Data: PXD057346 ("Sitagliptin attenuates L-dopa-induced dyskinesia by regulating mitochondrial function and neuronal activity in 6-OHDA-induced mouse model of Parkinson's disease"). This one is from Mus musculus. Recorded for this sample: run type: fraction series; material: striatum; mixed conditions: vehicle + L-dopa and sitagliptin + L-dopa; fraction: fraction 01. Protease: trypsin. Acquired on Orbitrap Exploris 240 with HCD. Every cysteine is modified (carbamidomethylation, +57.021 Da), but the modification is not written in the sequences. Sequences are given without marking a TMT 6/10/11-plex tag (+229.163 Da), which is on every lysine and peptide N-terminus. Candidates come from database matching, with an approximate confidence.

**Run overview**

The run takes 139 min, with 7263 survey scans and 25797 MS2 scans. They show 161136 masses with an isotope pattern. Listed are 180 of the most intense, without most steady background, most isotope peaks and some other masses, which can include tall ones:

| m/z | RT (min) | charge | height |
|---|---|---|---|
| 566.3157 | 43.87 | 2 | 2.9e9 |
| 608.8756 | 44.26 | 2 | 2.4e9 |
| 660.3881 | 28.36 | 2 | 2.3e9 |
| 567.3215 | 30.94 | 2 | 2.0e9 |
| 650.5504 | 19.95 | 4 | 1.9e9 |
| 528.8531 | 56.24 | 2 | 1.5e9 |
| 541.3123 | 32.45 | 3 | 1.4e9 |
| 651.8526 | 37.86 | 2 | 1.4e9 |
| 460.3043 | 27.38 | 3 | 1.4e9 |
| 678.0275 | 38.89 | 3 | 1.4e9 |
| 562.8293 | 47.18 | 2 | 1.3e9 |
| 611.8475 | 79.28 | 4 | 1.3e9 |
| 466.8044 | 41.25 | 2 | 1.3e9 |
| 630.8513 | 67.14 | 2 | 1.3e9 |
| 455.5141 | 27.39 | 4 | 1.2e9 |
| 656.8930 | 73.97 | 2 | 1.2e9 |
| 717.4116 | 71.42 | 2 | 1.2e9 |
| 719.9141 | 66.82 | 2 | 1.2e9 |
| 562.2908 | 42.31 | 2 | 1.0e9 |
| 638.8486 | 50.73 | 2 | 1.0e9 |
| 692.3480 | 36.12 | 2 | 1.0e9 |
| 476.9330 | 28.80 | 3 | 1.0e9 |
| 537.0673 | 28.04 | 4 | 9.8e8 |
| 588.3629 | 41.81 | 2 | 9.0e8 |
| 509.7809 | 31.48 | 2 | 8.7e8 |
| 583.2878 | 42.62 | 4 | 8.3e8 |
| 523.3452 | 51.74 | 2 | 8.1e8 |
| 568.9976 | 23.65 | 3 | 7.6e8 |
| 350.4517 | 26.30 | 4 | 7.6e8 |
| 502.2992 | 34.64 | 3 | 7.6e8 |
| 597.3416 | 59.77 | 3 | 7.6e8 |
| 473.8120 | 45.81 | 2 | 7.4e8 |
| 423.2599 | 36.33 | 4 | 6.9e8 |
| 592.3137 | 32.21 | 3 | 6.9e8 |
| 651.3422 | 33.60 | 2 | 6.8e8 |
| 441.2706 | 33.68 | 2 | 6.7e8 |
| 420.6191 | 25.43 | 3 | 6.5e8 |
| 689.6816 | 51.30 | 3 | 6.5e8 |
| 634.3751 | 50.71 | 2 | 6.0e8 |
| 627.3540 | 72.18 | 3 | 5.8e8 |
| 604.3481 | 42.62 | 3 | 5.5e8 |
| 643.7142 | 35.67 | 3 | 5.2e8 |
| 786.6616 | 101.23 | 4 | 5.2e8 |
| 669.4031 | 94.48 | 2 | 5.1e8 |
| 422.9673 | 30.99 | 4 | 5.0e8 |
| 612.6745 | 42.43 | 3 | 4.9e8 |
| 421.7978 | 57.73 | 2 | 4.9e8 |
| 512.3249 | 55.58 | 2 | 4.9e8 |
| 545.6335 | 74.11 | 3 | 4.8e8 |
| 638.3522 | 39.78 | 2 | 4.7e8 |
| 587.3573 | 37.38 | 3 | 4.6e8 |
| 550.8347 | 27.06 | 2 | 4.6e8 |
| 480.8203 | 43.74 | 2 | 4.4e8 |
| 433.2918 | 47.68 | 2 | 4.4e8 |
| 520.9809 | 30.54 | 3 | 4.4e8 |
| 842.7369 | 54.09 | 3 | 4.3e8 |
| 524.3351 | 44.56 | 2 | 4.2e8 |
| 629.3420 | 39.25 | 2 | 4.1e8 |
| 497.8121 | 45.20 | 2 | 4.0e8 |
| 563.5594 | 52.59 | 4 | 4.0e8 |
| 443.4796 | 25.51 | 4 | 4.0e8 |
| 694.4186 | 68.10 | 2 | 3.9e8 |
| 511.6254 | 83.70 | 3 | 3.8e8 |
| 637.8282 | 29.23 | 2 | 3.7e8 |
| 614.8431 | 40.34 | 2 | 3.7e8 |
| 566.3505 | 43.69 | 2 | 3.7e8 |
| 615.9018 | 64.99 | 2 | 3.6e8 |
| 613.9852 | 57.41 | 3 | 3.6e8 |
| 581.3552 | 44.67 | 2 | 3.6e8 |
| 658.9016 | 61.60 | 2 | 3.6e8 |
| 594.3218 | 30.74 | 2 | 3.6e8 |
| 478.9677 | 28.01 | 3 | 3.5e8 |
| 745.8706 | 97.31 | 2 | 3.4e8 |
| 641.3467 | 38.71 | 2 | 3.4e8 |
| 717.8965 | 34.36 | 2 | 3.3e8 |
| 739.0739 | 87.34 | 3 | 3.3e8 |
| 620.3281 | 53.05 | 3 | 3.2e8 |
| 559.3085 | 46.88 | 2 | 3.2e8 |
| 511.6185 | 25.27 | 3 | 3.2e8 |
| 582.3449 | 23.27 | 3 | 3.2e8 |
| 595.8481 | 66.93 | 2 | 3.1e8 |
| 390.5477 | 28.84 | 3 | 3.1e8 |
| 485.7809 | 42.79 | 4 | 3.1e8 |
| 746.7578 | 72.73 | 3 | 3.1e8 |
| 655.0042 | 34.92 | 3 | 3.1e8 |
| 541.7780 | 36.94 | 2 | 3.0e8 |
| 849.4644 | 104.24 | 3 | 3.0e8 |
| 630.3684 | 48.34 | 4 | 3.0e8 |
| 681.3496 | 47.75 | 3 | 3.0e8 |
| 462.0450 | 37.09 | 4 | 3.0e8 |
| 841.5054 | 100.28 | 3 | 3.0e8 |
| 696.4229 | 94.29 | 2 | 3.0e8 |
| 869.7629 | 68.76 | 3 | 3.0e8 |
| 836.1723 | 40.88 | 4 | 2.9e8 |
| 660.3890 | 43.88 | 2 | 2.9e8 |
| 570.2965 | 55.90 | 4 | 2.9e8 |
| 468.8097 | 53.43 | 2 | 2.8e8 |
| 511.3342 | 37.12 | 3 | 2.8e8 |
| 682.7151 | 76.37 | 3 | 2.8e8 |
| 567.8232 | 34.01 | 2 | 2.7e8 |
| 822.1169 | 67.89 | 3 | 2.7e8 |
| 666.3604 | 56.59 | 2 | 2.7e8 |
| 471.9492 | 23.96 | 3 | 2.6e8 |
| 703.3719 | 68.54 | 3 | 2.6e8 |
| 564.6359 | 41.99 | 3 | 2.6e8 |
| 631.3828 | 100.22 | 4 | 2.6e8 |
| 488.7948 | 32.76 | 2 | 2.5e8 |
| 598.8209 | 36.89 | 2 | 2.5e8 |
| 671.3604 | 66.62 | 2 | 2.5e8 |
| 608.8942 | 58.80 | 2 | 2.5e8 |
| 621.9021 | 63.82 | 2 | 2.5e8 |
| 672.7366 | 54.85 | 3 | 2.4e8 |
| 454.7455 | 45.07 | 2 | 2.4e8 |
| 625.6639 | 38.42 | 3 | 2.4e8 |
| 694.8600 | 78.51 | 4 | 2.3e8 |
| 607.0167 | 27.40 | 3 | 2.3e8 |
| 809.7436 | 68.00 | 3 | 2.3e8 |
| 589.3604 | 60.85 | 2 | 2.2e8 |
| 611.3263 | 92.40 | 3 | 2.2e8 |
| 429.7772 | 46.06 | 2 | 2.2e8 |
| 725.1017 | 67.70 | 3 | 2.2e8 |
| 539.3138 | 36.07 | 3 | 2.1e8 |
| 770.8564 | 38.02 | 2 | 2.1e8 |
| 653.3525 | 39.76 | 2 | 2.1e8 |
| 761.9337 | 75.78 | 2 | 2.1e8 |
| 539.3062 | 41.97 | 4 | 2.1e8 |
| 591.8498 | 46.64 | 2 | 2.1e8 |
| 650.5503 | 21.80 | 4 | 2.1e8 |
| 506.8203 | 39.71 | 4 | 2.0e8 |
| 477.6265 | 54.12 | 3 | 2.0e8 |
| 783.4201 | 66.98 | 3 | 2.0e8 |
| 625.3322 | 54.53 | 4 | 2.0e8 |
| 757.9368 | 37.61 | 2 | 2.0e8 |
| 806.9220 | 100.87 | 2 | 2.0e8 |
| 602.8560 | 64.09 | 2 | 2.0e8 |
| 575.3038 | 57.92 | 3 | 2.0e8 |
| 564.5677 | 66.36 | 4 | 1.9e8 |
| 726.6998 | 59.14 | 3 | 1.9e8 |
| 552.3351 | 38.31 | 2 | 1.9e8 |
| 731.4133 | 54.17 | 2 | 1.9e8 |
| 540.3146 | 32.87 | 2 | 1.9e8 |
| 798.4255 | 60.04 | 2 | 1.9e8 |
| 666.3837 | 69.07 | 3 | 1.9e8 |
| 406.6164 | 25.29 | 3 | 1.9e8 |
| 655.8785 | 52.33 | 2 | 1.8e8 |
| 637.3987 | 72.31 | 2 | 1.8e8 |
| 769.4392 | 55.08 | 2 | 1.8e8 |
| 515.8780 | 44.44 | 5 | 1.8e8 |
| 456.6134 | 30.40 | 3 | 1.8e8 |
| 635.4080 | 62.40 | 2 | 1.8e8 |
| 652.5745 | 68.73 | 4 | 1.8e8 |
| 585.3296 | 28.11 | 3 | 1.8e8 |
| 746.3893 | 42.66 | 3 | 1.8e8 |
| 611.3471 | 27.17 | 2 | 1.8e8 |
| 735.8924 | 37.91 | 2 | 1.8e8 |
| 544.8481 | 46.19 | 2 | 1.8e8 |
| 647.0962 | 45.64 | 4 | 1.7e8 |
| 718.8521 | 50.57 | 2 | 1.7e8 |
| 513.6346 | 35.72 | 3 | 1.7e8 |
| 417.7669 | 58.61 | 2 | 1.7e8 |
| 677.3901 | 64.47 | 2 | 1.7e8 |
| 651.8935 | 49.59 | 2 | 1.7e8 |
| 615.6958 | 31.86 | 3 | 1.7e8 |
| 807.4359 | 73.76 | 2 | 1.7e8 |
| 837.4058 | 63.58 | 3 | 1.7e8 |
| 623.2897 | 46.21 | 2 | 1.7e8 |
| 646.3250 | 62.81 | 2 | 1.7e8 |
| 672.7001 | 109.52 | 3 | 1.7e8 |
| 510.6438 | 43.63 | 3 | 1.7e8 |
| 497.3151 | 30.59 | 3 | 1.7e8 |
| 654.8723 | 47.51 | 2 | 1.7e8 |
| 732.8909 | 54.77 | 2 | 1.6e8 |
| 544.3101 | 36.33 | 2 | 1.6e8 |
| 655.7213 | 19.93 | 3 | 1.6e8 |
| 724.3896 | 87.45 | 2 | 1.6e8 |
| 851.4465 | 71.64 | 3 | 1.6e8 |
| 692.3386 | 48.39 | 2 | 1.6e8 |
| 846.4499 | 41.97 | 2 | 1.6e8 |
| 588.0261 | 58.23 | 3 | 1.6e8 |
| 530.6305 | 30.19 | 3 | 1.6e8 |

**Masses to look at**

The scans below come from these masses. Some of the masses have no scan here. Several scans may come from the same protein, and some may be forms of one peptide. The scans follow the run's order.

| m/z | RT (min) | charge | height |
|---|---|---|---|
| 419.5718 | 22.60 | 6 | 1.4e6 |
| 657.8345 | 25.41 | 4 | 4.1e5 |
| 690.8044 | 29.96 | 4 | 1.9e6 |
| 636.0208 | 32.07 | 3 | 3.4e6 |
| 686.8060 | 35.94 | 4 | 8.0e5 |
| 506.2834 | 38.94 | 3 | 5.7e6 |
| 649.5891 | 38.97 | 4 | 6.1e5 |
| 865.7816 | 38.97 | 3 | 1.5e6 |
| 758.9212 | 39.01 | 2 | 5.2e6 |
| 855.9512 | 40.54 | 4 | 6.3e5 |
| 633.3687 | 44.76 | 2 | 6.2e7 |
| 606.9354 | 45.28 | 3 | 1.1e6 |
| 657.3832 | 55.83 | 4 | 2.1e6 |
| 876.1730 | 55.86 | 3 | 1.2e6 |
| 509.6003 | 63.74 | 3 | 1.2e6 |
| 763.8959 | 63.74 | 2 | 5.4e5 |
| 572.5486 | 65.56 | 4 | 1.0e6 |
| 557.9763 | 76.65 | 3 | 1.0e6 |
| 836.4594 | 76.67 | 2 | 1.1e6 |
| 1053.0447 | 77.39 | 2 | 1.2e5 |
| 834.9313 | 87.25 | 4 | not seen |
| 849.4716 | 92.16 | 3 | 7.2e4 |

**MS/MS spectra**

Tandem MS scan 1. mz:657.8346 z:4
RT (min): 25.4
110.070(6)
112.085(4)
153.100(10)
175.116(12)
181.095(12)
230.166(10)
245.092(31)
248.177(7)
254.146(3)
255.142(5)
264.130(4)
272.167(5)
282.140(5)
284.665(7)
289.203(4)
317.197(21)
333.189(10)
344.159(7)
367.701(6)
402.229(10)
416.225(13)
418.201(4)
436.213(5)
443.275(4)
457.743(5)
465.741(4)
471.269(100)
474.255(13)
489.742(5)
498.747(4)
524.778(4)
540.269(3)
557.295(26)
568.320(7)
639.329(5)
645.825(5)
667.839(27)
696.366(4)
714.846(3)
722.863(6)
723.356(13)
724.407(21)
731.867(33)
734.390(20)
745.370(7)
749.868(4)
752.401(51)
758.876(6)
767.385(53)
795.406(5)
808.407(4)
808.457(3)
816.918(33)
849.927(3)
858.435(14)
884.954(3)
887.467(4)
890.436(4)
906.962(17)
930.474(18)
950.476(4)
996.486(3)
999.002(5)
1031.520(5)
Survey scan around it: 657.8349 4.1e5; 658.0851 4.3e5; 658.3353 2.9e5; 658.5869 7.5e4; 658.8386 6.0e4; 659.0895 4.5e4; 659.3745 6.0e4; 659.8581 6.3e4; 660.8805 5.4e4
Peak identities:
y1	175.116
y2	272.167
y5	557.295
y8^2	474.255
y9^2	524.778
y11^2	639.329
y12^2	667.839
y13^2	731.867
y14^2	767.385
y15^2	816.918
y16^2	890.436
b1	317.197
b3	471.269
b4	568.320
b6	752.401
b8	996.486
y2-NH3	255.142
y5-NH3	540.269
y6-NH3	696.366
y8-NH3	930.474
y8-NH3^2	465.741
y9-NH3	1031.520
y13-H2O^2	722.863
y13-NH3^2	723.356
y14-NH3^2	758.876
y15-NH3^2	808.407
y16-CH4SO^2	858.435
b6-H2O	734.390
a1	289.203
a3	443.275
a6	724.407
internal PM[Oxidation]	245.092
internal PPS-H2O	264.130
internal PPS	282.140
internal PM[Oxidation]V	344.159
internal PGPPS	436.213
immonium H	110.070
immonium R-NH3	112.085
whole tag	230.166
Candidate peptides:
- SPGPPSPM[Oxidation]VAQGTQTPHRPSTPR, 0.99
Source protein: Protein bassoon (Bsn, O88737)

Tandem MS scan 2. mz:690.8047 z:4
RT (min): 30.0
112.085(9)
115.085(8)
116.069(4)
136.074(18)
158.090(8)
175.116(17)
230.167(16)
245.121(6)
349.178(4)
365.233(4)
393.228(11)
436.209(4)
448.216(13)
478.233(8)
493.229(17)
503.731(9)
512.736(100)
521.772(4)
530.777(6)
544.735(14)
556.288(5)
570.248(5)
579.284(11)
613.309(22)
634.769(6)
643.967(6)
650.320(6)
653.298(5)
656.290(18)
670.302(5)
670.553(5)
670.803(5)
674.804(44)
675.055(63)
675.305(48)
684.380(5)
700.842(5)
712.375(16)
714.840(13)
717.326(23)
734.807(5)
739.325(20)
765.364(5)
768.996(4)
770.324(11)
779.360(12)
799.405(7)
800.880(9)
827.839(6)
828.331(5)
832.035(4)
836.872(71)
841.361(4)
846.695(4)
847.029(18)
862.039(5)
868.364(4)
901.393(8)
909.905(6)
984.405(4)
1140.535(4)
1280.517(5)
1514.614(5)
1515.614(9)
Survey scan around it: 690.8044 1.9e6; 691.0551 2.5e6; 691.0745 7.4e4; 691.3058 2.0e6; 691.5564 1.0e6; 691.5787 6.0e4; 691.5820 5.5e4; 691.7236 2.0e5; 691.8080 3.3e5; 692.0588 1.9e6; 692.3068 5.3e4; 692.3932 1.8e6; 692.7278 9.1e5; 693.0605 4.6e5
Peak identities:
y1	175.116
y3	349.178
y4	436.209
y5	493.229
y6	656.290
y9^2	544.735
b1	393.228
b2	556.288
b3	613.309
b4	712.375
b5	799.405
b7^2	521.772
b8^2	579.284
b10^2	650.320
b11^2	714.840
b12^2	779.360
b13^2	836.872
b14^2	901.393
b15^3	653.298
y1-NH3	158.090
y2-NH3	245.121
y7-CH4SO	739.325
y9-CH4SO^2	512.736
b8-NH3	1140.535
a1	365.233
a4	684.380
parent-CH4SO^4	674.804
immonium R-NH3	112.085
immonium Y	136.074
whole tag	230.167
parent-CH4SO^4 13C	675.055
parent-CH4SO^4 13C2	675.305
Candidate peptides:
- YYGVSSRDAAEEDERM[Oxidation]YGSSSR, 0.99
Source protein: Protein bassoon (Bsn, O88737)

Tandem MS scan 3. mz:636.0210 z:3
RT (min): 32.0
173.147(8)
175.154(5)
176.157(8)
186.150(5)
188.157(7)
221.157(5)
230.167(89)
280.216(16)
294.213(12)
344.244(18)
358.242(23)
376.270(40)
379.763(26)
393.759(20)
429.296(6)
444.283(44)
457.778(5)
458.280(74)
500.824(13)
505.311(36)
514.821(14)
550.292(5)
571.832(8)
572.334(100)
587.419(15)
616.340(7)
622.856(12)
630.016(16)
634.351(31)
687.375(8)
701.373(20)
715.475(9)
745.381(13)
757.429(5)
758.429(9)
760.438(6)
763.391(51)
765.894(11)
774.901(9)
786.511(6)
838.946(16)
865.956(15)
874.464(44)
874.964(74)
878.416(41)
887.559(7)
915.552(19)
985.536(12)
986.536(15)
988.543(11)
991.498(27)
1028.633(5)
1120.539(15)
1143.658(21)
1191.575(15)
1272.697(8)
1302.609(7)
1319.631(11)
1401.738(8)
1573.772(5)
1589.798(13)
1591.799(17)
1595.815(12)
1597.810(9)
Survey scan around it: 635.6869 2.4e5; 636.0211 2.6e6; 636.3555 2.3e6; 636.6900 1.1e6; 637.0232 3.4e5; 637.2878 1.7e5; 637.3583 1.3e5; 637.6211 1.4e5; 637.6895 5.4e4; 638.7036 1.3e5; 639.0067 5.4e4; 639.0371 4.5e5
Peak identities:
y1	376.270
y2	505.311
y3	634.351
y4	763.391
y5	878.416
y6	991.498
y7	1120.539
y8	1191.575
y9	1319.631
b1	587.419
b1^2	294.213
b2	715.475
b2^2	358.242
b3	786.511
b3^2	393.759
b4	915.552
b4^2	458.280
b5	1028.633
b5^2	514.821
b6	1143.658
b6^2	572.334
b7	1272.697
b8	1401.738
b8^2	701.373
b9^2	765.894
y3-H2O	616.340
y4-H2O	745.381
y9-NH3	1302.609
a4	887.559
parent-H2O^3	630.016
whole tag	230.167
Candidate peptides:
- KQAELDEEEK, 0.99
Source protein: Protein bassoon (Bsn, O88737) (or a close relative)

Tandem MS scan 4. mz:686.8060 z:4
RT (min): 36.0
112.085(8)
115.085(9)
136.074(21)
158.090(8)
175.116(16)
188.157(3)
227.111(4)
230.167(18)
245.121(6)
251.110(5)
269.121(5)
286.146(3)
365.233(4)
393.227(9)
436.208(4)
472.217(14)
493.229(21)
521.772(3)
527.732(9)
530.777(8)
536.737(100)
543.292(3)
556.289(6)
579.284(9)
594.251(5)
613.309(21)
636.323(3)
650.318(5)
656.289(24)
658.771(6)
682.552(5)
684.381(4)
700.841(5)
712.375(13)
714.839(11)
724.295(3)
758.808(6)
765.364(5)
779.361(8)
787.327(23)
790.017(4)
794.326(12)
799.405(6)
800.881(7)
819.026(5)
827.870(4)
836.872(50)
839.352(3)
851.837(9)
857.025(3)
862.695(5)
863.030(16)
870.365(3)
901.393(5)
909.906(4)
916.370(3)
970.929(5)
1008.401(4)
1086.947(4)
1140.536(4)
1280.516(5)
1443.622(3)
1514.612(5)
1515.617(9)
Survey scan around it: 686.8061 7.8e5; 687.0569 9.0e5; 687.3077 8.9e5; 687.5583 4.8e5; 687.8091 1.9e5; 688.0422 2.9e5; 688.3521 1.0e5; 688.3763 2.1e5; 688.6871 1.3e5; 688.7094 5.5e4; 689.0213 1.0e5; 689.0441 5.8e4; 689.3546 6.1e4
Relative to scan 2, the neutral mass is about 15.99 Da lighter. Shared peaks include scan 2's b11^2, b12^2, b13^2, b14^2, y1, y4, y5 and y6. Shifted by that mass, divided by the ion's charge: that scan's y9^2 to 536.737.
Peak identities:
y1	175.116
y4	436.208
y5	493.229
y6	656.289
y7	787.327
y8^2	472.217
y9^2	536.737
y10^2	594.251
y11^2	658.771
y13^2	758.808
y14^2	794.326
y15^2	851.837
b1	393.227
b2	556.289
b3	613.309
b4	712.375
b5	799.405
b7^2	521.772
b8^2	579.284
b10^2	650.318
b11^2	714.839
b12^2	779.361
b13^2	836.872
b14^2	901.393
y1-NH3	158.090
y2-NH3	245.121
y9-H2O^2	527.732
y18-NH3^2	1008.401
b8-NH3	1140.536
b13-H2O^2	827.870
b15-NH3^2	970.929
a1	365.233
a4	684.381
parent-NH3^4	682.552
internal ER	286.146
immonium R-NH3	112.085
immonium Y	136.074
whole tag	230.167
Candidate peptides:
- YYGVSSRDAAEEDERMYGSSSR, 0.99
Source protein: Protein bassoon (Bsn, O88737)

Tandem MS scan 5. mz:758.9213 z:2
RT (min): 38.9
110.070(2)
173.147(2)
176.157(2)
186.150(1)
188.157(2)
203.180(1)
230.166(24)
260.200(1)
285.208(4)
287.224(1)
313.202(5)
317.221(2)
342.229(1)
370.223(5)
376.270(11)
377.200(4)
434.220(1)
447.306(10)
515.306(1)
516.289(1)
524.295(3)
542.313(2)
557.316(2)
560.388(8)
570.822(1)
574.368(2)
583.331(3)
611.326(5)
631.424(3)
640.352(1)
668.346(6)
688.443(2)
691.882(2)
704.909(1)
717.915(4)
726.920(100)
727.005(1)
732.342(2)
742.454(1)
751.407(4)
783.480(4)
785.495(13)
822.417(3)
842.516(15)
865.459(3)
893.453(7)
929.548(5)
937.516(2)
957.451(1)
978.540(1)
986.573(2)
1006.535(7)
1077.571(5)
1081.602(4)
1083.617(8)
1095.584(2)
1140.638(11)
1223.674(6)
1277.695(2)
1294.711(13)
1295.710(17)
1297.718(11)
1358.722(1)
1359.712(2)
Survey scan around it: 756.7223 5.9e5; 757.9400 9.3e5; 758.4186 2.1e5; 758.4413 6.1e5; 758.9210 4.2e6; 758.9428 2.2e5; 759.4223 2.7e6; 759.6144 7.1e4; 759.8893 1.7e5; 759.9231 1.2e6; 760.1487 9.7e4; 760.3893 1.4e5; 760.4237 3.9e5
Peak identities:
y1	376.270
y2	447.306
y3	560.388
y4	631.424
y5	688.443
y6	785.495
y7	842.516
y8	929.548
y9	986.573
y10	1083.617
y10^2	542.313
y11	1140.638
y11^2	570.822
b1	377.200
b2	434.220
b6	732.342
b9	957.451
b2-CH4SO	370.223
b4-CH4SO	524.295
b5-CH4SO	611.326
b6-CH4SO	668.346
b8-CH4SO	822.417
b9-CH4SO	893.453
b10-CH4SO	1006.535
b11-CH4SO	1077.571
parent-CH4SO^2	726.920
whole tag	230.166
Candidate peptides:
- M[Oxidation]GPGSGPGALAK, 0.99
Source protein: Protein bassoon (Bsn, O88737)

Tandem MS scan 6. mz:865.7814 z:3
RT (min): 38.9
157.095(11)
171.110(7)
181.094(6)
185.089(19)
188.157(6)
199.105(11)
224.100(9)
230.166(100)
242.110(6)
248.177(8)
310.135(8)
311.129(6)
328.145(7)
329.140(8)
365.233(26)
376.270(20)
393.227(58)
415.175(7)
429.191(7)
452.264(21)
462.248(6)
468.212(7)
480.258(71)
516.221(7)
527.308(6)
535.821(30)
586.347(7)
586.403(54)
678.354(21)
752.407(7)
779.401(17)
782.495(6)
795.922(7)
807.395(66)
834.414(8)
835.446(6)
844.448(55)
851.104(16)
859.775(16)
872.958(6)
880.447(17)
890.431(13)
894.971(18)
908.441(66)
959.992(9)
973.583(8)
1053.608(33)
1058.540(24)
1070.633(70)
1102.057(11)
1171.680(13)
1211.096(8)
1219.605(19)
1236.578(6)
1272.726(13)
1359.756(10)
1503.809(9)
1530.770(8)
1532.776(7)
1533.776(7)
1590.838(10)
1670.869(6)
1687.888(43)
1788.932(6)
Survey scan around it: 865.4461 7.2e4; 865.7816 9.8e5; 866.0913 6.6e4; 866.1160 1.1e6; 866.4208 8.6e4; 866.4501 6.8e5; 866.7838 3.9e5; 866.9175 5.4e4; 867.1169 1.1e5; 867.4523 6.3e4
Peak identities:
y1	376.270
y3	586.403
y7	973.583
y8	1070.633
y8^2	535.821
y9	1171.680
y9^2	586.347
y10	1272.726
y11	1359.756
y13	1503.809
y13^2	752.407
y14	1590.838
y14^2	795.922
y15	1687.888
y15^2	844.448
y16	1788.932
y16^2	894.971
y19^2	1058.540
y20^2	1102.057
b1	393.227
b2	480.258
b4	678.354
b5	807.395
b6	908.441
b10	1236.578
y5-NH3	782.495
y8-NH3	1053.608
y8-NH3^2	527.308
y15-NH3	1670.869
y15-H2O^2	835.446
b2-H2O	462.248
b6-H2O	890.431
a1	365.233
a2	452.264
a5	779.401
a6	880.447
parent-H2O^3	859.775
internal SP-CO	157.095
internal PT-CO	171.110
internal PT-H2O	181.094
internal SP	185.089
internal PT	199.105
internal PSG-H2O	224.100
internal PSG	242.110
internal PTE-H2O	310.135
internal PTE	328.145
internal PSGS	329.140
internal SPTE	415.175
internal PTET	429.191
whole tag	230.166
Candidate peptides:
- YSPTETPSGSSTTPSSGRPLK, 0.99
Source protein: Protein bassoon (Bsn, O88737)

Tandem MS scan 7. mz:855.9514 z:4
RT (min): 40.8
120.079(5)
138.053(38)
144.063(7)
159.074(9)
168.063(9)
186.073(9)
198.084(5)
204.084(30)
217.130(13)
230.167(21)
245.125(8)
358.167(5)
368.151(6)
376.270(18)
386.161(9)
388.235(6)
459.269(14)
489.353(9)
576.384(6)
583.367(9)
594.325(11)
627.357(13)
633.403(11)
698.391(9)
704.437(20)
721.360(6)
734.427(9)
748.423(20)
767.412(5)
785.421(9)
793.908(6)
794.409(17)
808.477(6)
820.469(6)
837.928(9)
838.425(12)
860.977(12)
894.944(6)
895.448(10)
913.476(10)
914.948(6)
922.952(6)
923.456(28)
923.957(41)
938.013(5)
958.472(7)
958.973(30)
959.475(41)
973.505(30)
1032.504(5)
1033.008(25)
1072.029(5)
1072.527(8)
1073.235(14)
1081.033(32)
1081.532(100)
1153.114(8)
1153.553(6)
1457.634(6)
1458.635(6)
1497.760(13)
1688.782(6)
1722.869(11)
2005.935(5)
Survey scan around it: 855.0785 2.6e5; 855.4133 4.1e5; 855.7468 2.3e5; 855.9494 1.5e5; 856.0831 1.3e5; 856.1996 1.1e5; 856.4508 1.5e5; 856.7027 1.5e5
Peak identities: no assignments
Candidate peptides: unknown

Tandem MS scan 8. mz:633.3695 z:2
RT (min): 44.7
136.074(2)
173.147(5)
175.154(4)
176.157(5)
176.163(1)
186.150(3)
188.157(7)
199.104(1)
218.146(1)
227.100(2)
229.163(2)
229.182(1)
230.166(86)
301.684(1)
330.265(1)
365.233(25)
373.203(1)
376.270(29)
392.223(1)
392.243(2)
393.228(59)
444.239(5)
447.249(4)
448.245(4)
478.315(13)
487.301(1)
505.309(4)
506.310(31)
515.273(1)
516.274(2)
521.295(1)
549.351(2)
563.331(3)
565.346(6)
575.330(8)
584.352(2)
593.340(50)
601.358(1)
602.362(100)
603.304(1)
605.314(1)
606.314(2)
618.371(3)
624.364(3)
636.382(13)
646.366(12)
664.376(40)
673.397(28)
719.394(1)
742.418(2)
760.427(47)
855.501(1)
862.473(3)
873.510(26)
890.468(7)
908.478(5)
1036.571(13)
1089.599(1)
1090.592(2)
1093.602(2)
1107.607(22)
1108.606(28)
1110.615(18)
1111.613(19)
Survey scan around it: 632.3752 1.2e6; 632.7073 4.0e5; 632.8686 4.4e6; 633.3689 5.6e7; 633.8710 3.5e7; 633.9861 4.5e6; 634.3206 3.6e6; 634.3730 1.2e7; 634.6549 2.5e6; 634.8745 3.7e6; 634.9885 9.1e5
Peak identities:
y1	376.270
y2	505.309
y3	602.362
y4	673.397
y5	760.427
y6	873.510
b1	393.228
b2	506.310
b3	593.340
b4	664.376
b6	890.468
y2-H2O	487.301
y3-H2O	584.352
y5-H2O	742.418
y6-H2O	855.501
b3-H2O	575.330
b4-H2O	646.366
a1	365.233
a2	478.315
a3	565.346
a4	636.382
a6	862.473
parent-H2O^2	624.364
internal PE-CO	199.104
internal PE	227.100
immonium Y	136.074
whole tag	230.166
Candidate peptides:
- YISAPEK, 0.99
Source protein: Protein bassoon (Bsn, O88737)

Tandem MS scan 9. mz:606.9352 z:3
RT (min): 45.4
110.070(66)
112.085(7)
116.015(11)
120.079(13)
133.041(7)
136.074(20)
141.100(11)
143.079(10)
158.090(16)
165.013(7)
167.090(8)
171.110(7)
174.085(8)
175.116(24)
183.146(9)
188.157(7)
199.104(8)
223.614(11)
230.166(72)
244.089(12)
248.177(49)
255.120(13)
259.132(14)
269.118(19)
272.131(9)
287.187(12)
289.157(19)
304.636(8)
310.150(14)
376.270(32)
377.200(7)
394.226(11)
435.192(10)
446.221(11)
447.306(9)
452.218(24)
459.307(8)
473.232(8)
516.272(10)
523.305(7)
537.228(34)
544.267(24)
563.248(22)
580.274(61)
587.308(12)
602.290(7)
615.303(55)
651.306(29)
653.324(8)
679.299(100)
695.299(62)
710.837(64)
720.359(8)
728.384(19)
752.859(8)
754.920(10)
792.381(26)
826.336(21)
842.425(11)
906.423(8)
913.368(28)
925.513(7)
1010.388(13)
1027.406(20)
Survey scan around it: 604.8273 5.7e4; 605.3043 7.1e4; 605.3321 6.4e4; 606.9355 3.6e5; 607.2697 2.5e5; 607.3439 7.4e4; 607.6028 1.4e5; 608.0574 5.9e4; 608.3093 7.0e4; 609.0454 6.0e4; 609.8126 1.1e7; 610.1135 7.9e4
Peak identities:
y1	175.116
y3	289.157
y4	452.218
y5	580.274
y6	695.299
y7	826.336
y8	913.368
y9	1027.406
b1	377.200
b2	537.228
b4	679.299
b5	792.381
b6	906.423
y1-NH3	158.090
y3-NH3	272.131
y4-NH3	435.192
y5-NH3	563.248
y9-NH3	1010.388
b2-CH4SO	473.232
b3-CH4SO	544.267
b4-CH4SO	615.303
b5-CH4SO	728.384
b6-CH4SO	842.425
a4	651.306
internal AA	143.079
internal DQ	244.089
immonium R-NH3	112.085
immonium C(cam)	133.041
immonium Y	136.074
whole tag	230.166
Candidate peptides:
- M[Oxidation]CAALNSMDQYGGR, 0.99
Source protein: Protein bassoon (Bsn, O88737)

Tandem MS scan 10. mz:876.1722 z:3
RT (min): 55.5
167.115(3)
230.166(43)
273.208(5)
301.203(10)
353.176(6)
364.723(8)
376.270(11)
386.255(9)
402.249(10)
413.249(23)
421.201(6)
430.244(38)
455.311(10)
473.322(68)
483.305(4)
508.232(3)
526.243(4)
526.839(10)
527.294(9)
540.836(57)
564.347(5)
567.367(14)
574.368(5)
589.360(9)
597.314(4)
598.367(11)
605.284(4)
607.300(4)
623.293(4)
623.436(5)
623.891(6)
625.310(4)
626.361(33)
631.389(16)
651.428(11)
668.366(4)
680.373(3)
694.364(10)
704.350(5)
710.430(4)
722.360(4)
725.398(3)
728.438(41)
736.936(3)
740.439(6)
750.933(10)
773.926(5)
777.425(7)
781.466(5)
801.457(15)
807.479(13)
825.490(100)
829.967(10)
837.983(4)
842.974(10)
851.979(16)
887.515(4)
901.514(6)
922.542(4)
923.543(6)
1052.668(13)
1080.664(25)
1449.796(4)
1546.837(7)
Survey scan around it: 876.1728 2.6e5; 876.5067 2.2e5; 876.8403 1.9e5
Peak identities:
y1	376.270
y2	473.322
y3	574.368
y4	631.389
y5	728.438
y5^2	364.723
y6	825.490
y6^2	413.249
y12	1449.796
y12^2	725.398
y13	1546.837
y13^2	773.926
b1	301.203
b2	430.244
b3	527.294
b4	626.361
b6	1080.664
b6^2	540.836
b7^2	589.360
b10^2	750.933
b11^2	801.457
b12^2	851.979
b13^2	901.514
y2-H2O	455.311
y5-H2O	710.430
y6-H2O	807.479
y11-NH3^2	668.366
b12-H2O^2	842.974
a1	273.208
a2	402.249
a4	598.367
a6	1052.668
internal PPGT	353.176
internal PPPE	421.201
internal PPETT	526.243
internal PPPETT	623.293
internal PPETTV	625.310
internal PVPK	651.428
whole tag	230.166
Candidate peptides:
- AEPVPKPPPETTVPPGTPK, 0.99
Source protein: Protein bassoon (Bsn, O88737)

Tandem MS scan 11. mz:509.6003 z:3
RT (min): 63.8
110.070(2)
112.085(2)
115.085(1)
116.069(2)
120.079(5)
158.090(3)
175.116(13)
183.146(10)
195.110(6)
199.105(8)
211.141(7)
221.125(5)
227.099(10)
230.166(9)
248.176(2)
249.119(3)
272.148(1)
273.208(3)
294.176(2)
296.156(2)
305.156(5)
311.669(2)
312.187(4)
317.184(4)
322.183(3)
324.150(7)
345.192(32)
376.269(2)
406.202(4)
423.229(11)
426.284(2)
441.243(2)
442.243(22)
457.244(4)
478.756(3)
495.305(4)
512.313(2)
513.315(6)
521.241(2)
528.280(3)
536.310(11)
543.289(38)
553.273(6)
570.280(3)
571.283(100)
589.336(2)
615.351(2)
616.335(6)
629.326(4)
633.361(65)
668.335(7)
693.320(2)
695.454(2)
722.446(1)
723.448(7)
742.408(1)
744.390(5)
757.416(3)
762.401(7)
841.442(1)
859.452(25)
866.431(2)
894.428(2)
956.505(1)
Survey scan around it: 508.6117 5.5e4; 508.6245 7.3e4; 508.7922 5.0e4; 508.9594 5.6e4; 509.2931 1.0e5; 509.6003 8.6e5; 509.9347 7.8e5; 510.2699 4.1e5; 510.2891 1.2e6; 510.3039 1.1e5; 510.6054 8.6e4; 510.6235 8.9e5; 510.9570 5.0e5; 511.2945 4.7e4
Peak identities:
y1	175.116
y2	322.183
y3	423.229
y4	536.310
y5	633.361
y5^2	317.184
y6	762.401
y7	859.452
y8	956.505
y8^2	478.756
b1	345.192
b2	442.243
b3	571.283
b4	668.335
b6	894.428
y1-NH3	158.090
y2-NH3	305.156
y3-NH3	406.202
y5-H2O	615.351
y5-NH3	616.335
y6-H2O	744.390
y7-H2O	841.442
b3-H2O	553.273
a3	543.289
a6	866.431
internal PL-CO	183.146
internal PP	195.110
internal PE-CO	199.105
internal PL	211.141
internal TF-CO	221.125
internal PE	227.099
internal TF	249.119
internal PLT-H2O	294.176
internal PLT	312.187
internal PEP	324.150
immonium R-NH3	112.085
immonium F	120.079
whole tag	230.166
Candidate peptides:
- DPEPPEPLTFR, 0.99
Source protein: Protein bassoon (Bsn, O88737)

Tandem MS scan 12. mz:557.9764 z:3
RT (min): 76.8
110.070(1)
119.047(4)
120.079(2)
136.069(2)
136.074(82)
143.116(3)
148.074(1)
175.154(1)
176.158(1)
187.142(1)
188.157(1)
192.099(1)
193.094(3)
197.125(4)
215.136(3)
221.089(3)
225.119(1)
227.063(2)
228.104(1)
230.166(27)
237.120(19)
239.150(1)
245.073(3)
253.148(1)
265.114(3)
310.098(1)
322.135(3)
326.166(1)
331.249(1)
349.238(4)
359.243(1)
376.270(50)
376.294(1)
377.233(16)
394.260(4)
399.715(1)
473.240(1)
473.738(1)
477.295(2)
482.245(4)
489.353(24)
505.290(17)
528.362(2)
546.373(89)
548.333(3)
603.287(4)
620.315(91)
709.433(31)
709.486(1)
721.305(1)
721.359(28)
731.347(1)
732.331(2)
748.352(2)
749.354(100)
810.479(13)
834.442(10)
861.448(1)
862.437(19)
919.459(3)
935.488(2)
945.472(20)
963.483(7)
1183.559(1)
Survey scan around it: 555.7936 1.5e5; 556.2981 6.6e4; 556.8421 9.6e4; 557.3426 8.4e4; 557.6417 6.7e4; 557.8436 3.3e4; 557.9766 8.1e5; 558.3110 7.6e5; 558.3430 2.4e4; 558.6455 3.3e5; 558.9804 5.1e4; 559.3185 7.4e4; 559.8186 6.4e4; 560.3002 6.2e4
Peak identities:
y1	376.270
y2	489.353
y3	546.373
y4	709.433
y5	810.479
b1	377.233
b2	505.290
b3	620.315
b4	749.354
b5	862.437
b6	963.483
b8	1183.559
y1-NH3	359.243
y3-H2O	528.362
b3-NH3	603.287
b4-H2O	731.347
b4-NH3	732.331
b6-H2O	945.472
a1	349.238
a2	477.295
a4	721.359
a5	834.442
a6	935.488
internal IT-CO	187.142
internal YG-CO	193.094
internal IT-H2O	197.125
internal IT	215.136
internal YG	221.089
internal DE-H2O	227.063
internal TY-CO	237.120
internal DE	245.073
internal TY	265.114
internal TYG	322.135
immonium F	120.079
immonium Y	136.074
whole tag	230.166
Candidate peptides:
- FQDEITYGLK, 0.99
Source protein: Protein bassoon (Bsn, O88737)

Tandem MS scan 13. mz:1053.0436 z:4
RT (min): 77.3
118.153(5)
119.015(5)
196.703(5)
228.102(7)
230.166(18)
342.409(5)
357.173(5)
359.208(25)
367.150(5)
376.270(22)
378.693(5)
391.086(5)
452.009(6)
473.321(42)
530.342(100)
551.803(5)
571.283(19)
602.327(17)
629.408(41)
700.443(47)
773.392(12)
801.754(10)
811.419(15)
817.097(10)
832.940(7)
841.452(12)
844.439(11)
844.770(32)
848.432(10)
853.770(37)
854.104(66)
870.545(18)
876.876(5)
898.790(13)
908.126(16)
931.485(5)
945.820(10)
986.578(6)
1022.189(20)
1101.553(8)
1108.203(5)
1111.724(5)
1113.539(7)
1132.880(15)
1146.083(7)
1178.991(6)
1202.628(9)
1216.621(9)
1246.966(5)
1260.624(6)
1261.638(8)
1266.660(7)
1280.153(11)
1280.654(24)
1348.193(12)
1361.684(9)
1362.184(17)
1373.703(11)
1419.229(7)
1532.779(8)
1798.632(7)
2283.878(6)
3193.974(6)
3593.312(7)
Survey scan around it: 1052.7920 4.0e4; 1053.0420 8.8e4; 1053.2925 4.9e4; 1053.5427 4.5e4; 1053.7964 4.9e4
Peak identities:
y1	376.270
y2	473.321
y3	530.342
y4	629.408
y5	700.443
y7	870.545
y10	1260.624
y11	1373.703
b1	359.208
b3	571.283
b6^2	551.803
b7^2	602.327
b11^2	841.452
b18^2	1216.621
b18^3	811.419
b19^2	1280.654
b19^3	854.104
b20^2	1362.184
b23^2	1532.779
b23^3	1022.189
b26^3	1132.880
b11-NH3^2	832.940
internal N[Deamidated]GIA	357.173
internal DCN[Deamidated]	391.086
whole tag	230.166
y10 13C	1261.638
Candidate peptides:
- EPDSSKTPPQRPPPQ[Deamidated]GCLQYILDCN[Deamidated]GIAVGPK, 0.45
- EPDSSKTPPQRPPPQGCLQYILDCN[Deamidated]GIAVGPK picked at isotope +1, 0.40
Deamidation and a 13C precursor both add about 1 Da.
Source protein: Isoform IIb of Synapsin-2 (Syn2, Q64332-2)

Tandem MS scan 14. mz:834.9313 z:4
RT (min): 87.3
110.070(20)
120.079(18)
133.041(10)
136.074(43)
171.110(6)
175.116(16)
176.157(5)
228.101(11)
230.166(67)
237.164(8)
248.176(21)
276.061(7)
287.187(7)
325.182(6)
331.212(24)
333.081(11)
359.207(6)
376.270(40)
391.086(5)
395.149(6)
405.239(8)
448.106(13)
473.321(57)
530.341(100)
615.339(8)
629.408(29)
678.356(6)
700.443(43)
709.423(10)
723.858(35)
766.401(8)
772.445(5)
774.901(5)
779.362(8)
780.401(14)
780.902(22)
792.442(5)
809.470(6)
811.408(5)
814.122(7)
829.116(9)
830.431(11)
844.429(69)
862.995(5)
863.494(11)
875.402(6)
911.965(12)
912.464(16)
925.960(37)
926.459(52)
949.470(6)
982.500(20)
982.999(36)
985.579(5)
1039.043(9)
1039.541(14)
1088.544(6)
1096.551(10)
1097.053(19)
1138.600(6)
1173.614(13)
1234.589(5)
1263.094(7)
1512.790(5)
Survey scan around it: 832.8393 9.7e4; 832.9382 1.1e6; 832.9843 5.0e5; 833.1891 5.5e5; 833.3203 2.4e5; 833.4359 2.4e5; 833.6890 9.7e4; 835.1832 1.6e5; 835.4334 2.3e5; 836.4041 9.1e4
Peak identities:
y1	376.270
y2	473.321
y2^2	237.164
y3	530.341
y4	629.408
y5	700.443
y8	985.579
b1	331.212
b5	809.470
b5^2	405.239
b9^2	615.339
b11^2	723.858
b12^2	780.401
b13^2	844.429
b14^2	925.960
b15^2	982.500
b16^2	1039.043
b17^2	1096.551
y11-H2O^2	678.356
b5-NH3	792.442
parent-H2O^4	830.431
internal GI	171.110
internal DC	276.061
internal AVGP	325.182
internal CN[Deamidated]G	333.081
internal DCN[Deamidated]	391.086
internal DCN[Deamidated]G	448.106
immonium C(cam)	133.041
immonium Y	136.074
whole tag	230.166
b12^2 13C	780.902
b14^2 13C	926.459
b15^2 13C	982.999
b16^2 13C	1039.541
b17^2 13C	1097.053
Candidate peptides:
- TPPQRPPPQ[Deamidated]GCLQYILDCN[Deamidated]GIAVGPK, 0.95
Source protein: Isoform IIb of Synapsin-2 (Syn2, Q64332-2)

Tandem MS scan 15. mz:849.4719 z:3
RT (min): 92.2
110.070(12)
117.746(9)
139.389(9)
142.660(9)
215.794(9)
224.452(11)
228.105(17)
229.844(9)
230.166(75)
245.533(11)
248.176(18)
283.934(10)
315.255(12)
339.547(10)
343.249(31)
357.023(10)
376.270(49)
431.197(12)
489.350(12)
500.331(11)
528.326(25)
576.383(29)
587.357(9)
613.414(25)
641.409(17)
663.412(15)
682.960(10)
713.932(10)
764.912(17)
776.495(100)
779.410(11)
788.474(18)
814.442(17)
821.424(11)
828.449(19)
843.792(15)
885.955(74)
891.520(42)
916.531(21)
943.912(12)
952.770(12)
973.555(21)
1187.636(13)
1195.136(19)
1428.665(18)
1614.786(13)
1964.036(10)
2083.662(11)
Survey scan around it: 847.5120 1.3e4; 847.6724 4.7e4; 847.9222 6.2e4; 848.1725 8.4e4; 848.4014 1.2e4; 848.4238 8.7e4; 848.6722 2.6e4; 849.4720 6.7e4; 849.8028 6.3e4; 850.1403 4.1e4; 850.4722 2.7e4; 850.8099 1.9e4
Peak identities:
y1	376.270
y2	489.350
y3	576.383
y4	663.412
y5	776.495
y6	891.520
b1	343.249
b3	528.326
b4	641.409
b5	788.474
b6	916.531
b7	973.555
b14^2	828.449
b15^2	885.955
a1	315.255
a3	500.331
a4	613.414
parent-NH3^3	843.792
whole tag	230.166
Candidate peptides:
- LGQLFQGPGRDSAVDLSSLK, 0.99
Source protein: Protein bassoon (Bsn, O88737)

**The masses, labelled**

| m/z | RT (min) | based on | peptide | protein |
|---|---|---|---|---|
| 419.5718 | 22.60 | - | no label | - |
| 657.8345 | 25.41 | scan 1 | SPGPPSPM[Oxidation]VAQGTQTPHRPSTPR | Bsn |
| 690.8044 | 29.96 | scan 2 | YYGVSSRDAAEEDERM[Oxidation]YGSSSR | Bsn |
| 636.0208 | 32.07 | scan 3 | KQAELDEEEK | Bsn (or a close relative) |
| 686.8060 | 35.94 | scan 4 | YYGVSSRDAAEEDERMYGSSSR | Bsn |
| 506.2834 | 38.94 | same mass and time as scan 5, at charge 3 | M[Oxidation]GPGSGPGALAK | Bsn |
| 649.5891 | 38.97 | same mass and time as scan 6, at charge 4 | YSPTETPSGSSTTPSSGRPLK | Bsn |
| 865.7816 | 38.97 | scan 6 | YSPTETPSGSSTTPSSGRPLK | Bsn |
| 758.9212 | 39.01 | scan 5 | M[Oxidation]GPGSGPGALAK | Bsn |
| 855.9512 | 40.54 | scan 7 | no label | - |
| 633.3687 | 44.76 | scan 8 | YISAPEK | Bsn |
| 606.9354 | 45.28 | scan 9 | M[Oxidation]CAALNSMDQYGGR | Bsn |
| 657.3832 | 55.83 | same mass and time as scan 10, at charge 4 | AEPVPKPPPETTVPPGTPK | Bsn |
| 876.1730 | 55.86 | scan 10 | AEPVPKPPPETTVPPGTPK | Bsn |
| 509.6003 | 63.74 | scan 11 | DPEPPEPLTFR | Bsn |
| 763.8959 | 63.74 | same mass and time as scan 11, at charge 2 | DPEPPEPLTFR | Bsn |
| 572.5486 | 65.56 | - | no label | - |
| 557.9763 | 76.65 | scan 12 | FQDEITYGLK | Bsn |
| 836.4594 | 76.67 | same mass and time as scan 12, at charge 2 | FQDEITYGLK | Bsn |
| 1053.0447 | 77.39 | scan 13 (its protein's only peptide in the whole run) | EPDSSKTPPQRPPPQ[Deamidated]GCLQYILDCN[Deamidated]GIAVGPK (uncertain) | Syn2 (rests on one peptide) |
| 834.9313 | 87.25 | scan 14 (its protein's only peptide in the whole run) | TPPQRPPPQ[Deamidated]GCLQYILDCN[Deamidated]GIAVGPK | Syn2 (rests on one peptide) |
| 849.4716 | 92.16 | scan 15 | LGQLFQGPGRDSAVDLSSLK | Bsn |

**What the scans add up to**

- Scans 1, 2, 3, 4, 5, 6, 8, 9, 10, 11, 12 and 15: 11 peptides of Protein bassoon (Bsn, O88737). These scans cover residues 418-429, 629-647, 1172-1192, 1525-1547, 1951-1961, 2006-2025, 2106-2119, 2712-2718, 2970-2979, 3413-3422 and 3431-3452 of its 3942 residues. 1 of the peptides could also come from a close relative.
- Scans 13 and 14: 2 peptides of Isoform IIb of Synapsin-2 (Syn2, Q64332-2). These scans cover residues 443-474 of its 479 residues.